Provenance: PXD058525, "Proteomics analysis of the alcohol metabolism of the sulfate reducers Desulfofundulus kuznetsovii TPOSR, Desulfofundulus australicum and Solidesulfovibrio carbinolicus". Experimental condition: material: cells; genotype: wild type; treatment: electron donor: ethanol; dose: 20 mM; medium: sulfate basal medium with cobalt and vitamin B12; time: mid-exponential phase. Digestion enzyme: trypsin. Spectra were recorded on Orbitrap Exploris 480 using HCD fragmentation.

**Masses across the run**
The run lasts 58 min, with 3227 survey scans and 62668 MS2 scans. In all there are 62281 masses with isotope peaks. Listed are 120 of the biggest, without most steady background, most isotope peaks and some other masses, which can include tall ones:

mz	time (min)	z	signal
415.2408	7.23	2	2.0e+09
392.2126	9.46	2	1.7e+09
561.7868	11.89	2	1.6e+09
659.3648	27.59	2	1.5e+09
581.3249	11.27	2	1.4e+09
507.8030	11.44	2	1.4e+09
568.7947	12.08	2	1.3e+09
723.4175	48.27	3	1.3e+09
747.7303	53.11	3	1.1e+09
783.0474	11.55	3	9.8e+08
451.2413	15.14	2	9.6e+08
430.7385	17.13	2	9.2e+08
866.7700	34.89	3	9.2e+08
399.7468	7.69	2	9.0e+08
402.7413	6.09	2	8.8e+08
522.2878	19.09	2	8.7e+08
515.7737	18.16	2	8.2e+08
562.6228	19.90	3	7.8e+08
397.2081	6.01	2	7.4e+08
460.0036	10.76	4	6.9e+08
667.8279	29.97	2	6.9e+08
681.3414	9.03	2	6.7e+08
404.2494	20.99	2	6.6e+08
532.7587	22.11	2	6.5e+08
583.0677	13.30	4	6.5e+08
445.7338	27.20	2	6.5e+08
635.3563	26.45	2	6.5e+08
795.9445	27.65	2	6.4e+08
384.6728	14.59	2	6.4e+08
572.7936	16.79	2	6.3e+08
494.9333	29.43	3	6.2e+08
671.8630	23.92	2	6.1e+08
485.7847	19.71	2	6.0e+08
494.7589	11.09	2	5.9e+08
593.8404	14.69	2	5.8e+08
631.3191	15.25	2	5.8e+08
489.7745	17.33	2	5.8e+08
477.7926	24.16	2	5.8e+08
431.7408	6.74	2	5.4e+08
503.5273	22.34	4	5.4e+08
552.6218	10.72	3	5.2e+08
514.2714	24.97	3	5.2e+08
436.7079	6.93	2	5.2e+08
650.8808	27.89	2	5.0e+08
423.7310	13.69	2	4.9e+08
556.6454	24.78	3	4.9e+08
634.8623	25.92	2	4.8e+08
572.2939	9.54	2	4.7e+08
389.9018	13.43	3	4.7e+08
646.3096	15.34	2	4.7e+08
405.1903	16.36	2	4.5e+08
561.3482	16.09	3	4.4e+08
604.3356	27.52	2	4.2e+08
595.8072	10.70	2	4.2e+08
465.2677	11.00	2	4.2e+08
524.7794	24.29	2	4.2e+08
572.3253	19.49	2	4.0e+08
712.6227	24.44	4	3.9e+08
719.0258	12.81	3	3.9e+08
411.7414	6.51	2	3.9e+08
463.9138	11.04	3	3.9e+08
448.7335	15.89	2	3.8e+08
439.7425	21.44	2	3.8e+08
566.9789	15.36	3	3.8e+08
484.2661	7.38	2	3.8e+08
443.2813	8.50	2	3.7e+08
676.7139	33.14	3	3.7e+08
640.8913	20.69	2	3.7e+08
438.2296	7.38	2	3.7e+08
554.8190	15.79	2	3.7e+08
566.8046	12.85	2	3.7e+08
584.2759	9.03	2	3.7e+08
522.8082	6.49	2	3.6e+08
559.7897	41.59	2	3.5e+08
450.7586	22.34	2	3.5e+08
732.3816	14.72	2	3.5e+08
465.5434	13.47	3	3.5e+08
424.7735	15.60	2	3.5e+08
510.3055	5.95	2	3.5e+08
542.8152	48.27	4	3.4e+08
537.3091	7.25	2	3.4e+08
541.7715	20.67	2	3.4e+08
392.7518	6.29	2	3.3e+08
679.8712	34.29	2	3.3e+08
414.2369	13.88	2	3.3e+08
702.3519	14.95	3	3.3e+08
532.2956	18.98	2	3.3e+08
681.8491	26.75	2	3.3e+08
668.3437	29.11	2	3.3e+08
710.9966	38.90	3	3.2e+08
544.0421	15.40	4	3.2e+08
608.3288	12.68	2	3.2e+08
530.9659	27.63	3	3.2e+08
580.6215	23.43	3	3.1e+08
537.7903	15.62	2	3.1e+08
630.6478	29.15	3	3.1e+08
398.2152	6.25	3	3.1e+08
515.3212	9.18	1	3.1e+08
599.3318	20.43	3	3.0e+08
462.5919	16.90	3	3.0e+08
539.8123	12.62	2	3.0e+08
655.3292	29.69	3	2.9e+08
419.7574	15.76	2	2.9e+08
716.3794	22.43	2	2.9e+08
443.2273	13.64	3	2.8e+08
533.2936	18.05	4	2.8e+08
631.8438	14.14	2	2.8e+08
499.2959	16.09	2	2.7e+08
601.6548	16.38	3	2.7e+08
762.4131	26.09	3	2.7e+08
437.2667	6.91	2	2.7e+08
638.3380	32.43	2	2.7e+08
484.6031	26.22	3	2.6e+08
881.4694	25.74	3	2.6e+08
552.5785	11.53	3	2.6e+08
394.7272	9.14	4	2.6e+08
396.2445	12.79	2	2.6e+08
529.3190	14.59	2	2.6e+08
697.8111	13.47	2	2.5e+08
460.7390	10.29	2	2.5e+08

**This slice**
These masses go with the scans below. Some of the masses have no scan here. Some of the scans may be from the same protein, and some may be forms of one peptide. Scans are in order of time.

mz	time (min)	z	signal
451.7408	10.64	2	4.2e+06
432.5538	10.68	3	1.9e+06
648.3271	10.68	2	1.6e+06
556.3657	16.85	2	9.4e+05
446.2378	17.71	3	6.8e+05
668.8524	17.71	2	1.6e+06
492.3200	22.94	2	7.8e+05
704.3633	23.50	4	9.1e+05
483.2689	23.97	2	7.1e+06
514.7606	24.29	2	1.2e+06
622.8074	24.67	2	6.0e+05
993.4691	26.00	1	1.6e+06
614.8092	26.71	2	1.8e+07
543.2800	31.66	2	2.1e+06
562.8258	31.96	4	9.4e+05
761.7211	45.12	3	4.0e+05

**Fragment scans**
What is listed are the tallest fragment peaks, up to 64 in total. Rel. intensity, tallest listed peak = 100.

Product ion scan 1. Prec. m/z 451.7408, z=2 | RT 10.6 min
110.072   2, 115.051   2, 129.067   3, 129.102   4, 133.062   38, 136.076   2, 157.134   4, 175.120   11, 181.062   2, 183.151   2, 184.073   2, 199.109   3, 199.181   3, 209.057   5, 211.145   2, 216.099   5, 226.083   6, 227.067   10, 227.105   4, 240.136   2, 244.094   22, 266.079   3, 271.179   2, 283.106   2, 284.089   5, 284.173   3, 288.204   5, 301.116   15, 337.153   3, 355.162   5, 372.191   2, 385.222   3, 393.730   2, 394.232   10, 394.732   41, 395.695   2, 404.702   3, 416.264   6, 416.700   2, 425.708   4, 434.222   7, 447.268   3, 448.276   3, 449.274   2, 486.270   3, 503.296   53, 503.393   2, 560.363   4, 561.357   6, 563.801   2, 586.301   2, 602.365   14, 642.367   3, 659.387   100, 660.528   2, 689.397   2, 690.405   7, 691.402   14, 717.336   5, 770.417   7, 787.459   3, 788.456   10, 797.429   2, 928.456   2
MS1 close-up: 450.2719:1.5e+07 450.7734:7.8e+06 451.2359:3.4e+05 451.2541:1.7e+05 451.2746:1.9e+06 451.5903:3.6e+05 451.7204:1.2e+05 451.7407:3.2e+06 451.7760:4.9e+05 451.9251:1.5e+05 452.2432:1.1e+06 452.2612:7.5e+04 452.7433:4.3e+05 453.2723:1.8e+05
Peptide candidates: {"DQGVSQLR": "99%"}
Ion assignments:
m/z 175.120: y1
m/z 216.099: a2
m/z 226.083: b2-H2O
m/z 227.067: b2-NH3
m/z 244.094: b2
m/z 271.179: y2-NH3
m/z 283.106: b3-H2O
m/z 284.089: b3-NH3
m/z 288.204: y2
m/z 301.116: b3
m/z 372.191: int QGVS
m/z 385.222: y7-H2O(2+)
m/z 416.264: y3
m/z 486.270: y4-NH3
m/z 503.296: y4
m/z 602.365: y5
m/z 642.367: y6-NH3
m/z 659.387: y6
m/z 770.417: y7-NH3

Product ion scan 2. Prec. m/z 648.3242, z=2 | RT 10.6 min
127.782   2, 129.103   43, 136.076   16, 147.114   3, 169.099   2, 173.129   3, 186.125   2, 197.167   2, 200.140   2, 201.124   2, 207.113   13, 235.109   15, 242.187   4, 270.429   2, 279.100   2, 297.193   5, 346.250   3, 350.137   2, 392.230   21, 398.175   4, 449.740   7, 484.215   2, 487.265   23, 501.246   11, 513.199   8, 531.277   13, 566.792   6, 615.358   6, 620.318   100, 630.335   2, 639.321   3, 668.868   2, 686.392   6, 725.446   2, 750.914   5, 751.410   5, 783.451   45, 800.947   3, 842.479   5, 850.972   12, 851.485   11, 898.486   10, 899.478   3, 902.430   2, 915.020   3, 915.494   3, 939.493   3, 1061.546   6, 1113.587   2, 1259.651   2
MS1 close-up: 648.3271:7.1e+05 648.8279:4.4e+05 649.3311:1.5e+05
Peptide candidates: {"YAYDPAKPAGSR": "99%"}
Ion assignments:
m/z 136.076: imm(Y)
m/z 169.099: int PA
m/z 200.140: int AK
m/z 207.113: a2
m/z 235.109: b2
m/z 279.100: int YD
m/z 297.193: int PAK
m/z 350.137: int AYD
m/z 392.230: y8(2+)
m/z 398.175: b3
m/z 449.740: y9(2+)
m/z 487.265: y5
m/z 513.199: b4
m/z 531.277: y10(2+)
m/z 566.792: y11(2+)
m/z 615.358: y6
m/z 639.321: prec-H2O(2+)
m/z 686.392: y7
m/z 783.451: y8
m/z 898.486: y9
m/z 1061.546: y10

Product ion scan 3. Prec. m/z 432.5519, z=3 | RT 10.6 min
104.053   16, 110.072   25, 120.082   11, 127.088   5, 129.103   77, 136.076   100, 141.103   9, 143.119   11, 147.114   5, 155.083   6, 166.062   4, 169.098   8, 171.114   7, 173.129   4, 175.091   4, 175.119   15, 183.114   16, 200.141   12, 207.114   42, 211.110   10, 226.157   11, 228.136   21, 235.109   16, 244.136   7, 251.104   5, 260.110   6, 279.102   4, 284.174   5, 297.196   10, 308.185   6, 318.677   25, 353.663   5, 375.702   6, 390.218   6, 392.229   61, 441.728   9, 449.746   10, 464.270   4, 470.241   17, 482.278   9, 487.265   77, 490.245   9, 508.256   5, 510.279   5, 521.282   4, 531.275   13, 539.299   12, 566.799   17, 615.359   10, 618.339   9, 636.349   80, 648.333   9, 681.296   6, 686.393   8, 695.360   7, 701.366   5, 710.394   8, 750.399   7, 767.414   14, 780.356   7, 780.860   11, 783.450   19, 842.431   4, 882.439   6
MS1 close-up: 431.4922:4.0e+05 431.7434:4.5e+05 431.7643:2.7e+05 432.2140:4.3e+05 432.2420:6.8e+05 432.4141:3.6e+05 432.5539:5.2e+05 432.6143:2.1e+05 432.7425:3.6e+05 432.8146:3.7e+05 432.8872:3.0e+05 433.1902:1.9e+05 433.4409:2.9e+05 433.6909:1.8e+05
Same neutral mass as scan 2, in a different charge state and at about the same time. The peaks in common include scan 2's y5, y6, y7, y8, y8(2+), y9(2+), y10(2+) and y11(2+).
Peptide candidates: {"YAYDPAKPAGSR": "99%"}
Ion assignments:
m/z 136.076: imm(Y)
m/z 141.103: int PA-CO
m/z 169.098: int PA
m/z 175.119: y1
m/z 200.141: int AK
m/z 207.114: a2
m/z 226.157: int KP
m/z 235.109: b2
m/z 244.136: y5(2+)
m/z 297.196: int PAK
m/z 308.185: y6(2+)
m/z 390.218: y4
m/z 392.229: y8(2+)
m/z 449.746: y9(2+)
m/z 470.241: y5-NH3
m/z 487.265: y5
m/z 531.275: y10(2+)
m/z 566.799: y11(2+)
m/z 615.359: y6
m/z 681.296: b6
m/z 686.393: y7
m/z 783.450: y8

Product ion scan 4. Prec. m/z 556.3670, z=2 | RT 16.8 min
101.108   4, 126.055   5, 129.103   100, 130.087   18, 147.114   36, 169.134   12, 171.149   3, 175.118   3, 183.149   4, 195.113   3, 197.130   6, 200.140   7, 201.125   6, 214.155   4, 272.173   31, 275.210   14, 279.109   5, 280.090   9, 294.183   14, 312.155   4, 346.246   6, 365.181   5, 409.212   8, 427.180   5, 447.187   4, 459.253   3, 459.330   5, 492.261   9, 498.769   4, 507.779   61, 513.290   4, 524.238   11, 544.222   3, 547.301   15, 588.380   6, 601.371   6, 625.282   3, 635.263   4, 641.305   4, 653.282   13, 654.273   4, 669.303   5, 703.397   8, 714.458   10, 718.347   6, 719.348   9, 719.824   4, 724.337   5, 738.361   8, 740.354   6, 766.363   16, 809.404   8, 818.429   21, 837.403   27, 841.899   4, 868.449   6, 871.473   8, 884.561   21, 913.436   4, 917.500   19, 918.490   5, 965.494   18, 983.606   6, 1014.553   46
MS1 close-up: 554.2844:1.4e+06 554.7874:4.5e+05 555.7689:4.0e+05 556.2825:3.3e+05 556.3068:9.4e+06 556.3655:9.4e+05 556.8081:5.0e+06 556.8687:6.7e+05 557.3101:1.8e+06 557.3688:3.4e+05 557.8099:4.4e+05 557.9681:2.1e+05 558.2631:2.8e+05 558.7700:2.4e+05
Peptide candidates: {"KVGIIGVAQVK": "90%"}
Ion assignments:
m/z 101.108: a1
m/z 129.103: y1-H2O
m/z 130.087: y1-NH3
m/z 147.114: y1
m/z 601.371: y6
m/z 714.458: y7
m/z 884.561: y9

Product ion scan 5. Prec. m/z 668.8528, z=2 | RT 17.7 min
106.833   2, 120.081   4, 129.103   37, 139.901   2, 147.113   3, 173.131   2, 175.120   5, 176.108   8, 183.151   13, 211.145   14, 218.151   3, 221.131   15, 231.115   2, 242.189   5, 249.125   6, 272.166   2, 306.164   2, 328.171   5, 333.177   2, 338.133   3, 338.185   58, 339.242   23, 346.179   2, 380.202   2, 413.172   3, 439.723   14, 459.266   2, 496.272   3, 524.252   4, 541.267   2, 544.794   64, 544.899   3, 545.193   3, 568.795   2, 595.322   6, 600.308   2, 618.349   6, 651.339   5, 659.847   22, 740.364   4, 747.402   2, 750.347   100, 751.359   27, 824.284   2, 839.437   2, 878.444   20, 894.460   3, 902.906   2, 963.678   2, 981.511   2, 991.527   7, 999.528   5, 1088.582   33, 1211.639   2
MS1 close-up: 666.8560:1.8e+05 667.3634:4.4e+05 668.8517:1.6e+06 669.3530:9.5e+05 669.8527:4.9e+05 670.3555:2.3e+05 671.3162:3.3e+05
Peptide candidates: {"FTPLKPEADYR": "99%"}
Ion assignments:
m/z 120.081: imm(F)
m/z 175.120: y1
m/z 183.151: int PL-CO
m/z 211.145: int PL
m/z 221.131: a2
m/z 231.115: b2-H2O
m/z 242.189: int LK
m/z 249.125: b2
m/z 328.171: b3-H2O
m/z 338.185: y2
m/z 339.242: int PLK
m/z 346.179: b3
m/z 413.172: int PEAD
m/z 439.723: y7(2+)
m/z 459.266: b4
m/z 496.272: y8(2+)
m/z 524.252: y4
m/z 544.794: y9(2+)
m/z 595.322: y10(2+)
m/z 659.847: prec-H2O(2+)
m/z 750.347: y6
m/z 878.444: y7
m/z 981.511: b9-H2O
m/z 991.527: y8
m/z 999.528: b9
m/z 1088.582: y9

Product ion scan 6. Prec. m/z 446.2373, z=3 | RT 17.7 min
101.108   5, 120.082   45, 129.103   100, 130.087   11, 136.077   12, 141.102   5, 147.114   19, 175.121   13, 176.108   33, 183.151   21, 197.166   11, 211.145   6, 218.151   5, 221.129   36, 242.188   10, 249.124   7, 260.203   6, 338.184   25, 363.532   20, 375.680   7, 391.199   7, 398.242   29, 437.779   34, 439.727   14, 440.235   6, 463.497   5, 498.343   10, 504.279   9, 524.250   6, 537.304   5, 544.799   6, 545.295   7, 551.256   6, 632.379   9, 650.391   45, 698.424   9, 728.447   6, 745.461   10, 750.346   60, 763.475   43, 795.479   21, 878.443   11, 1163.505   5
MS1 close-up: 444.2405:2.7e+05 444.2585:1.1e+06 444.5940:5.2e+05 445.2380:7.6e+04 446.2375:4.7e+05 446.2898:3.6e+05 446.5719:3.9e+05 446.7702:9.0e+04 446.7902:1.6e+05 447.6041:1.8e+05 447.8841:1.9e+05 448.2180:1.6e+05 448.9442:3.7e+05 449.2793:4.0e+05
Same neutral mass as scan 5, at another charge and at about the same time. Recurring here: scan 5's b2, y1, y2, y4, y6, y7, y7(2+) and y9(2+).
Peptide candidates: {"FTPLKPEADYR": "99%"}
Ion assignments:
m/z 101.108: imm(K)
m/z 120.082: imm(F)
m/z 136.077: imm(Y)
m/z 175.121: y1
m/z 221.129: a2
m/z 249.124: b2
m/z 338.184: y2
m/z 363.532: y9(3+)
m/z 375.680: y6(2+)
m/z 439.727: y7(2+)
m/z 440.235: prec-H2O(3+)
m/z 524.250: y4
m/z 544.799: y9(2+)
m/z 750.346: y6
m/z 878.443: y7

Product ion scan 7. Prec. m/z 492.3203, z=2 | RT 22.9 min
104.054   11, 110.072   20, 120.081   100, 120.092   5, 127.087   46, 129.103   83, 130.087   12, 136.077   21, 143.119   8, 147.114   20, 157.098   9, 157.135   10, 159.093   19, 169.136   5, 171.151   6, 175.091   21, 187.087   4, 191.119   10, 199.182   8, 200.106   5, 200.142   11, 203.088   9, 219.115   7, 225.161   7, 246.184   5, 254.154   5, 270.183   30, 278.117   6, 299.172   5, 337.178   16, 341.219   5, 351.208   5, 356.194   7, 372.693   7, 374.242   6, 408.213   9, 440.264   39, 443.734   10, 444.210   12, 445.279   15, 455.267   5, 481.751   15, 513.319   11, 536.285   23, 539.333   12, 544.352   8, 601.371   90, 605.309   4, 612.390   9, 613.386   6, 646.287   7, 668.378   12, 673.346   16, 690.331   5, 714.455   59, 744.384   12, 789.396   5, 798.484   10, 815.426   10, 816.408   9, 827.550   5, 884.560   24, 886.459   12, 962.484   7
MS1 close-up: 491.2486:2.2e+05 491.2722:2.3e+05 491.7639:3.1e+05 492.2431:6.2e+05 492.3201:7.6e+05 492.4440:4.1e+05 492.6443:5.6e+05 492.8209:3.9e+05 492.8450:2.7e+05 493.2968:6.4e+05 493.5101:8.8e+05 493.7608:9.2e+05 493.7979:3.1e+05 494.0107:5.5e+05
Compared with scan 4, the neutral mass is about 128.09 Da lighter. The peaks in common include scan 4's y1, y6, y7 and y9.
Peptide candidates: {"VGIIGVAQVK": "99%"}
Ion assignments:
m/z 129.103: a2
m/z 130.087: y1-NH3
m/z 147.114: y1
m/z 157.098: b2
m/z 246.184: y2
m/z 270.183: b3
m/z 299.172: int VAQ
m/z 341.219: int GIIG
m/z 356.194: int GVAQ
m/z 374.242: y3
m/z 445.279: y4
m/z 544.352: y5
m/z 601.371: y6
m/z 714.455: y7
m/z 884.560: y9
Looks chimeric with: AMAKEDPEKYNAFFAAHGQGFK, 5+, precursor 492.25. Ions: b2 203.088, y5 536.285, b6 646.287, y6 673.346, y7 744.384, y8 815.426, y9 962.484

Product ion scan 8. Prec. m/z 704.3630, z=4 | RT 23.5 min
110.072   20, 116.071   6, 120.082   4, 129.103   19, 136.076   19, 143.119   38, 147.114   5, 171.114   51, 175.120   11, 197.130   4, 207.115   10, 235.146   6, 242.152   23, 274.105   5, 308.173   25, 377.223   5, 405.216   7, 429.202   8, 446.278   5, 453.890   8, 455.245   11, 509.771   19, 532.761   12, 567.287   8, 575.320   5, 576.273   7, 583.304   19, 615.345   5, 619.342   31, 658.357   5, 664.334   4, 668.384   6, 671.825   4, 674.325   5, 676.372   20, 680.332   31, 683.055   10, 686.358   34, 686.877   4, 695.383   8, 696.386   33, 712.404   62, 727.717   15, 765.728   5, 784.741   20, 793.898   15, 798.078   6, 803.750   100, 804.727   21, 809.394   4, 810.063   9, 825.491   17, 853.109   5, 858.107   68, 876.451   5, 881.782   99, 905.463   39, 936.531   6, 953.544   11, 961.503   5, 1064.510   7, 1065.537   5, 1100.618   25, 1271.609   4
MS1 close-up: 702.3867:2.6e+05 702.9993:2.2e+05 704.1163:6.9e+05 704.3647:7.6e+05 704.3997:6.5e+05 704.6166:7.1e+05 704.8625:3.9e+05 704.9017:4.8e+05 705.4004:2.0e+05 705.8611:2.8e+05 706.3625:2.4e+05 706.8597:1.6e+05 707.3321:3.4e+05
Peptide candidates: {"VAAYGGNPIRLDGAVPEDSATRAEVER isolated at M+1": "65%", "VAAYGGN[+0.9840]PIRLDGAVPEDSATRAEVER": "25%"}
Ion assignments under the best match:
m/z 136.076: imm(Y)
m/z 143.119: a2
m/z 171.114: b2
m/z 175.120: y1
m/z 197.130: int VP
m/z 242.152: b3
m/z 274.105: int DSA
m/z 377.223: a4
m/z 405.216: b4
m/z 429.202: int AEVE
m/z 453.890: y12(3+)
m/z 509.771: y9(2+)
m/z 567.287: y10(2+)
m/z 671.825: y12-NH3(2+)
m/z 680.332: y12(2+)
m/z 727.717: y20(3+)
m/z 765.728: y21(3+)
m/z 784.741: y22(3+)
m/z 793.898: y15(2+)
m/z 803.750: y23(3+)
m/z 858.107: y24(3+)
m/z 881.782: y25(3+)
m/z 905.463: y26(3+)

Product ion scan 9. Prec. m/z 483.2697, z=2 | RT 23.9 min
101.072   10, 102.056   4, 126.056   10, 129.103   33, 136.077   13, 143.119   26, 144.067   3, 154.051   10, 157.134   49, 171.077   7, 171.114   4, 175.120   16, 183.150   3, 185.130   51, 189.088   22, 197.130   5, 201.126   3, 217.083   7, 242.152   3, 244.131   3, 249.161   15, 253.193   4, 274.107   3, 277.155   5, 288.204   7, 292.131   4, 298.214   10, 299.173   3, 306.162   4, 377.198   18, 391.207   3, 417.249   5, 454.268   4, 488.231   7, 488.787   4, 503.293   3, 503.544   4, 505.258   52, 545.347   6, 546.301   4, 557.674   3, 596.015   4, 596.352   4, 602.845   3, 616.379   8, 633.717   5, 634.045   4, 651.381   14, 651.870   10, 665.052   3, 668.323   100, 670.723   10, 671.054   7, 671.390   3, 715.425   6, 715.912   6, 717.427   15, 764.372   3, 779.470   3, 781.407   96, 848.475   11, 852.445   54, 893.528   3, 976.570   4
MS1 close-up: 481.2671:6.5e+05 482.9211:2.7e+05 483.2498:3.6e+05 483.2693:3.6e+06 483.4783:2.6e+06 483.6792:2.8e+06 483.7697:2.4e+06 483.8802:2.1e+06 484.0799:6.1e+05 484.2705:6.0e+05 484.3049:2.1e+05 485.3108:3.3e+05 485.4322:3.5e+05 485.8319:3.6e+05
Peptide candidates: {"LALYQAMR": "99%"}
Ion assignments:
m/z 101.072: imm(Q)
m/z 136.077: imm(Y)
m/z 157.134: a2
m/z 175.120: y1
m/z 185.130: b2
m/z 249.161: int LY-CO
m/z 277.155: int LY
m/z 292.131: int YQ
m/z 298.214: b3
m/z 306.162: y2
m/z 377.198: y3
m/z 391.207: y6(2+)
m/z 488.231: y4-NH3
m/z 505.258: y4
m/z 668.323: y5
m/z 781.407: y6
m/z 852.445: y7

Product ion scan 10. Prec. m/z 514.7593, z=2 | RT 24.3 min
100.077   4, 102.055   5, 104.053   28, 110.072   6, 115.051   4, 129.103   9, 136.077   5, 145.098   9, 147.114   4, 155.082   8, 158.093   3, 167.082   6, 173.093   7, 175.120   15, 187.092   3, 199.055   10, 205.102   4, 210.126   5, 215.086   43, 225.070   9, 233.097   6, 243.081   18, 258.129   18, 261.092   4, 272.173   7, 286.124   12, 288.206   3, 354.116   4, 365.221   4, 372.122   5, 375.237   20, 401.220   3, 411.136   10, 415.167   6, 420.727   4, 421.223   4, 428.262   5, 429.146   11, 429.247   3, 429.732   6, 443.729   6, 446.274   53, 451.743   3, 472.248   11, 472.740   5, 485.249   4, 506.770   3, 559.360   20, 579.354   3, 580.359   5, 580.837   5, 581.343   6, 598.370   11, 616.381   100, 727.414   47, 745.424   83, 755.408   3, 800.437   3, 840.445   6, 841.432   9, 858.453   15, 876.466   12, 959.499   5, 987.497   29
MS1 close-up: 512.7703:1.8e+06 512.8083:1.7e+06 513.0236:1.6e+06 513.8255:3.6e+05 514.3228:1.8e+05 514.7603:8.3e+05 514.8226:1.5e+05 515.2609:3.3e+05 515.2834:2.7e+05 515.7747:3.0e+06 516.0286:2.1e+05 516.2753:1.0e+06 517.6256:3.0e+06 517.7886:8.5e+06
Peptide candidates: {"GGDGYTLFAK": "90%"}
Ion assignments:
m/z 115.051: b2
m/z 129.103: y1-H2O
m/z 136.077: imm(Y)
m/z 147.114: y1
m/z 365.221: y3
m/z 579.354: y5

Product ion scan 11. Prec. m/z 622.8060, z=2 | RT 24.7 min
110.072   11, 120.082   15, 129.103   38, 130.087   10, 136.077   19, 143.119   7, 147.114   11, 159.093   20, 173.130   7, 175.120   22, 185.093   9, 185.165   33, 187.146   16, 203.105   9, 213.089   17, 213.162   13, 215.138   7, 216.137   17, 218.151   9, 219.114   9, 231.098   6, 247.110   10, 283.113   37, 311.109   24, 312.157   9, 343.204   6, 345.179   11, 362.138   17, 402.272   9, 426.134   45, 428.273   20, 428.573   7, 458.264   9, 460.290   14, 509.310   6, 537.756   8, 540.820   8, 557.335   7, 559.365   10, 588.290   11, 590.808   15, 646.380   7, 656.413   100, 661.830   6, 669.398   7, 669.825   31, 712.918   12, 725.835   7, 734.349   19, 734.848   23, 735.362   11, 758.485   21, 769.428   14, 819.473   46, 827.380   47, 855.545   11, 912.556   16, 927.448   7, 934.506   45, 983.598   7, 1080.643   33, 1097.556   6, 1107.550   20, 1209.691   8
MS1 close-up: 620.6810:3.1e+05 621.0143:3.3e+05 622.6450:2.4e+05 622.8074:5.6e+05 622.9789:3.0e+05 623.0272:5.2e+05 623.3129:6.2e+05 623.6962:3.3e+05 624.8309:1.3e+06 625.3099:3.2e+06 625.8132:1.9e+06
Peptide candidates: {"M[+15.9949]YDYPVALTR": "99%"}
Ion assignments:
m/z 136.077: imm(Y)
m/z 175.120: y1
m/z 247.110: b2-CH4SO
m/z 283.113: a2
m/z 311.109: b2
m/z 362.138: b3-CH4SO
m/z 426.134: b3
m/z 460.290: y4
m/z 559.365: y5
m/z 590.808: prec-CH4SO(2+)
m/z 656.413: y6
m/z 819.473: y7
m/z 934.506: y8
m/z 1097.556: y9
Looks chimeric with: ETVISKEPAGPGSVIALAK, 3+, precursor 623.03. Ions: y1 147.114, y2 218.151, b2 231.098, y4 402.272, y8 758.485, y10 912.556, y11 983.598, y12 1080.643, y13 1209.691

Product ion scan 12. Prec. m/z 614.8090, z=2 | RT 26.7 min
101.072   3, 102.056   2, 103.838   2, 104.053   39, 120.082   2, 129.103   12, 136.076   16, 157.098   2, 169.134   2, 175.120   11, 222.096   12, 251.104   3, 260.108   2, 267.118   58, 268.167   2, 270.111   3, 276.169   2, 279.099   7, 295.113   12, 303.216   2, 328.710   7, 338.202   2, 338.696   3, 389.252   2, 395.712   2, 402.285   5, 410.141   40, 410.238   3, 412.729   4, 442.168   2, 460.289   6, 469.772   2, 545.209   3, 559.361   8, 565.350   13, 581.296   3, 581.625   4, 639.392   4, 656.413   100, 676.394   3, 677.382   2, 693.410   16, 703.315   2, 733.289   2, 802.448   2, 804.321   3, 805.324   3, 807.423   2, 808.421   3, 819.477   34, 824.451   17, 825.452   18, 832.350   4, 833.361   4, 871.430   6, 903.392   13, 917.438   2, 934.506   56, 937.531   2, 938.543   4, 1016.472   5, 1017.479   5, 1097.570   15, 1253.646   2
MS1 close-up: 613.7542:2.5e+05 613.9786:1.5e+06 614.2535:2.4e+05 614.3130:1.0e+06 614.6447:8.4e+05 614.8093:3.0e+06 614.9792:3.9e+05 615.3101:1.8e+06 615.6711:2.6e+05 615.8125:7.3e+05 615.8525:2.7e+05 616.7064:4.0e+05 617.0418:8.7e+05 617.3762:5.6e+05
Relative to scan 11, this peptide measures about 15.99 Da lighter. Recurring here: that scan's y1, y4, y5, y6, y7, y8 and y9. Shifted by that mass: scan 11's b2 to 295.113, b3 to 410.141.
Peptide candidates: {"MYDYPVALTR": "99%"}
Ion assignments:
m/z 104.053: imm(M)
m/z 136.076: imm(Y)
m/z 175.120: y1
m/z 251.104: int YD-CO
m/z 267.118: a2
m/z 268.167: int PVA
m/z 276.169: y2
m/z 279.099: int YD
m/z 295.113: b2
m/z 328.710: y6(2+)
m/z 389.252: y3
m/z 410.141: b3
m/z 410.238: y7(2+)
m/z 460.289: y4
m/z 559.361: y5
m/z 639.392: y6-NH3
m/z 656.413: y6
m/z 802.448: y7-NH3
m/z 819.477: y7
m/z 934.506: y8
m/z 1097.570: y9

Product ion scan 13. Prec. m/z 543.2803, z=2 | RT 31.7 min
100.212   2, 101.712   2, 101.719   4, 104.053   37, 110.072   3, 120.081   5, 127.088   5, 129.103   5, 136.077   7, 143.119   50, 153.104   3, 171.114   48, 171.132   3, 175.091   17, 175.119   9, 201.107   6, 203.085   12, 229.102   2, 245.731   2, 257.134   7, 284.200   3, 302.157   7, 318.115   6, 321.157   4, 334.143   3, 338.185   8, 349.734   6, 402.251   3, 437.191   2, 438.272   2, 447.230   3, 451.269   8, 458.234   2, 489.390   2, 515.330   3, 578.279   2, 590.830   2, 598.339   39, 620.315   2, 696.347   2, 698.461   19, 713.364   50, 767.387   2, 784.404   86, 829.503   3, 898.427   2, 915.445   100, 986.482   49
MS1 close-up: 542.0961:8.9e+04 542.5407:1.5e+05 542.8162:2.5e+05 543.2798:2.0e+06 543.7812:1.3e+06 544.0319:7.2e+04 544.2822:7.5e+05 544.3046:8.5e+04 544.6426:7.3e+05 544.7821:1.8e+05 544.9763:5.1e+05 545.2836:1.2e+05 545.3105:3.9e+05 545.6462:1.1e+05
Peptide candidates: {"VAMADFLYR": "99%"}
Ion assignments:
m/z 104.053: imm(M)
m/z 120.081: imm(F)
m/z 136.077: imm(Y)
m/z 143.119: a2
m/z 153.104: b2-H2O
m/z 171.114: b2
m/z 175.091: int AM-CO
m/z 175.119: y1
m/z 203.085: int AM
m/z 302.157: b3
m/z 318.115: int MAD
m/z 321.157: y2-NH3
m/z 334.143: int ADF
m/z 338.185: y2
m/z 447.230: int ADFL
m/z 451.269: y3
m/z 598.339: y4
m/z 713.364: y5
m/z 784.404: y6
m/z 915.445: y7
m/z 986.482: y8

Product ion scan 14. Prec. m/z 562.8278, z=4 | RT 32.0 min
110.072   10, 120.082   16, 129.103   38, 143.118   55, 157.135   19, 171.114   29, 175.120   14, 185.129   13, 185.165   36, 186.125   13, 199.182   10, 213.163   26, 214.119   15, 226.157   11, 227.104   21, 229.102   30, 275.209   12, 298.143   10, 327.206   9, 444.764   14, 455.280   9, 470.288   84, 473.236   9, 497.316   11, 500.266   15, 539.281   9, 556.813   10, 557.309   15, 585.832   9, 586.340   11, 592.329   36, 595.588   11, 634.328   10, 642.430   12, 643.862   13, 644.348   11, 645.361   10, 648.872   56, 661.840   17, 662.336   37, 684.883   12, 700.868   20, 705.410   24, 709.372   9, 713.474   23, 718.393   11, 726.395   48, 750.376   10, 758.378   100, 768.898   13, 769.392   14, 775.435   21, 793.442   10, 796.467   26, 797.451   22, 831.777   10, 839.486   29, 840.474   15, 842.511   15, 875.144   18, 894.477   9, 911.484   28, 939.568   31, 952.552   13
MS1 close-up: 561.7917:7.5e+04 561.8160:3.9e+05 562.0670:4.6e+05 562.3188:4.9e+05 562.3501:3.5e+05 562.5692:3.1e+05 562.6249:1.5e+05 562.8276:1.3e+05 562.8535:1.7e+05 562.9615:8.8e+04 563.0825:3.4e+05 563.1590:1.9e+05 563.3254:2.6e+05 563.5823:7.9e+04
Peptide candidates: {"LRGQGVDILIALSHAGLSGDKK": "90%"}
Ion assignments:
m/z 110.072: imm(H)
m/z 129.103: y1-H2O
m/z 275.209: y2
m/z 455.280: b4
m/z 500.266: y10(2+)
m/z 556.813: y11(2+)
m/z 592.329: y12(2+)
m/z 648.872: y13(2+)
m/z 705.410: y14(2+)
m/z 709.372: b7-NH3
m/z 726.395: b7
m/z 775.435: y8
m/z 839.486: b8
m/z 894.477: y9-H2O
m/z 952.552: b9

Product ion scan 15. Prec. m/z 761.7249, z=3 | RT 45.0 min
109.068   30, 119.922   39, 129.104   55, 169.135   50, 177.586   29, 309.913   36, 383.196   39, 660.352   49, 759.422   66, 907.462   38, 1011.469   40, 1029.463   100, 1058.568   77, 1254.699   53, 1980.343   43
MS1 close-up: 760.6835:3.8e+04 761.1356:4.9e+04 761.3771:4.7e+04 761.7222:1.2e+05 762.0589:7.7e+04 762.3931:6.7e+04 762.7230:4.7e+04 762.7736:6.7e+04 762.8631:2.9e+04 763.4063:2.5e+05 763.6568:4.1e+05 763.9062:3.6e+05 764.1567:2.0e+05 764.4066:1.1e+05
Peptide candidates: {"AGRDVEQDGTPVADIVADWLR": "60%", "anything else": "40%"}
Ion assignments:
m/z 383.196: int PVAD
m/z 660.352: y5
m/z 759.422: y6
m/z 1011.469: b10-H2O
m/z 1029.463: b10
m/z 1058.568: y9
m/z 1254.699: y11

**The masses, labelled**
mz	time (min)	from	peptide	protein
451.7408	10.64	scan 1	DQGVSQLR	Uncharacterized protein (A0A4P6HQR3)
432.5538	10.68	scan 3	YAYDPAKPAGSR	Multifunctional 2',3'-cyclic-nucleotide 2'-phosphodiesterase/5'-nucleotidase/3'-nucleotidase (A0A4P6HHW5)
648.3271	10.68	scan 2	YAYDPAKPAGSR	Multifunctional 2',3'-cyclic-nucleotide 2'-phosphodiesterase/5'-nucleotidase/3'-nucleotidase (A0A4P6HHW5)
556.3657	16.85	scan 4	KVGIIGVAQVK	Multifunctional 2',3'-cyclic-nucleotide 2'-phosphodiesterase/5'-nucleotidase/3'-nucleotidase (A0A4P6HHW5)
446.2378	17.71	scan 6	FTPLKPEADYR	Multifunctional 2',3'-cyclic-nucleotide 2'-phosphodiesterase/5'-nucleotidase/3'-nucleotidase (A0A4P6HHW5)
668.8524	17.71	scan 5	FTPLKPEADYR	Multifunctional 2',3'-cyclic-nucleotide 2'-phosphodiesterase/5'-nucleotidase/3'-nucleotidase (A0A4P6HHW5)
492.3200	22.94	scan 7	VGIIGVAQVK	Multifunctional 2',3'-cyclic-nucleotide 2'-phosphodiesterase/5'-nucleotidase/3'-nucleotidase (A0A4P6HHW5)
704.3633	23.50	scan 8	VAAYGGNPIRLDGAVPEDSATRAEVER isolated at M+1 (uncertain)	Multifunctional 2',3'-cyclic-nucleotide 2'-phosphodiesterase/5'-nucleotidase/3'-nucleotidase (A0A4P6HHW5)
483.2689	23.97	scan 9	LALYQAMR	Uncharacterized protein (A0A4P6HQR3)
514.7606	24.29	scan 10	GGDGYTLFAK	Multifunctional 2',3'-cyclic-nucleotide 2'-phosphodiesterase/5'-nucleotidase/3'-nucleotidase (A0A4P6HHW5)
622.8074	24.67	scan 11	M[+15.9949]YDYPVALTR	Uncharacterized protein (A0A4P6HQR3)
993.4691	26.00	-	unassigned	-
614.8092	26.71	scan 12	MYDYPVALTR	Uncharacterized protein (A0A4P6HQR3)
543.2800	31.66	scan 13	VAMADFLYR	Multifunctional 2',3'-cyclic-nucleotide 2'-phosphodiesterase/5'-nucleotidase/3'-nucleotidase (A0A4P6HHW5)
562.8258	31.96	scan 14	LRGQGVDILIALSHAGLSGDKK	Multifunctional 2',3'-cyclic-nucleotide 2'-phosphodiesterase/5'-nucleotidase/3'-nucleotidase (A0A4P6HHW5)
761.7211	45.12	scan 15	AGRDVEQDGTPVADIVADWLR (uncertain)	Multifunctional 2',3'-cyclic-nucleotide 2'-phosphodiesterase/5'-nucleotidase/3'-nucleotidase (A0A4P6HHW5), if the peptide is right

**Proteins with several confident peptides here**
- Scans 1, 9, 11 and 12: 3 peptides of Uncharacterized protein (C3Y92_20560, A0A4P6HQR3, Solidesulfovibrio carbinolicus). These scans cover residues 1-10 and 81-96 of its 159 residues.
- Scans 2, 3, 4, 5, 6, 7, 8, 10, 13 and 14: 8 peptides of Multifunctional 2',3'-cyclic-nucleotide 2'-phosphodiesterase/5'-nucleotidase/3'-nucleotidase (C3Y92_01290, A0A4P6HHW5, Solidesulfovibrio carbinolicus). These scans cover residues 171-181, 208-229, 297-323, 444-455 and 468-497 of its 535 residues. Scan 15 may belong here too.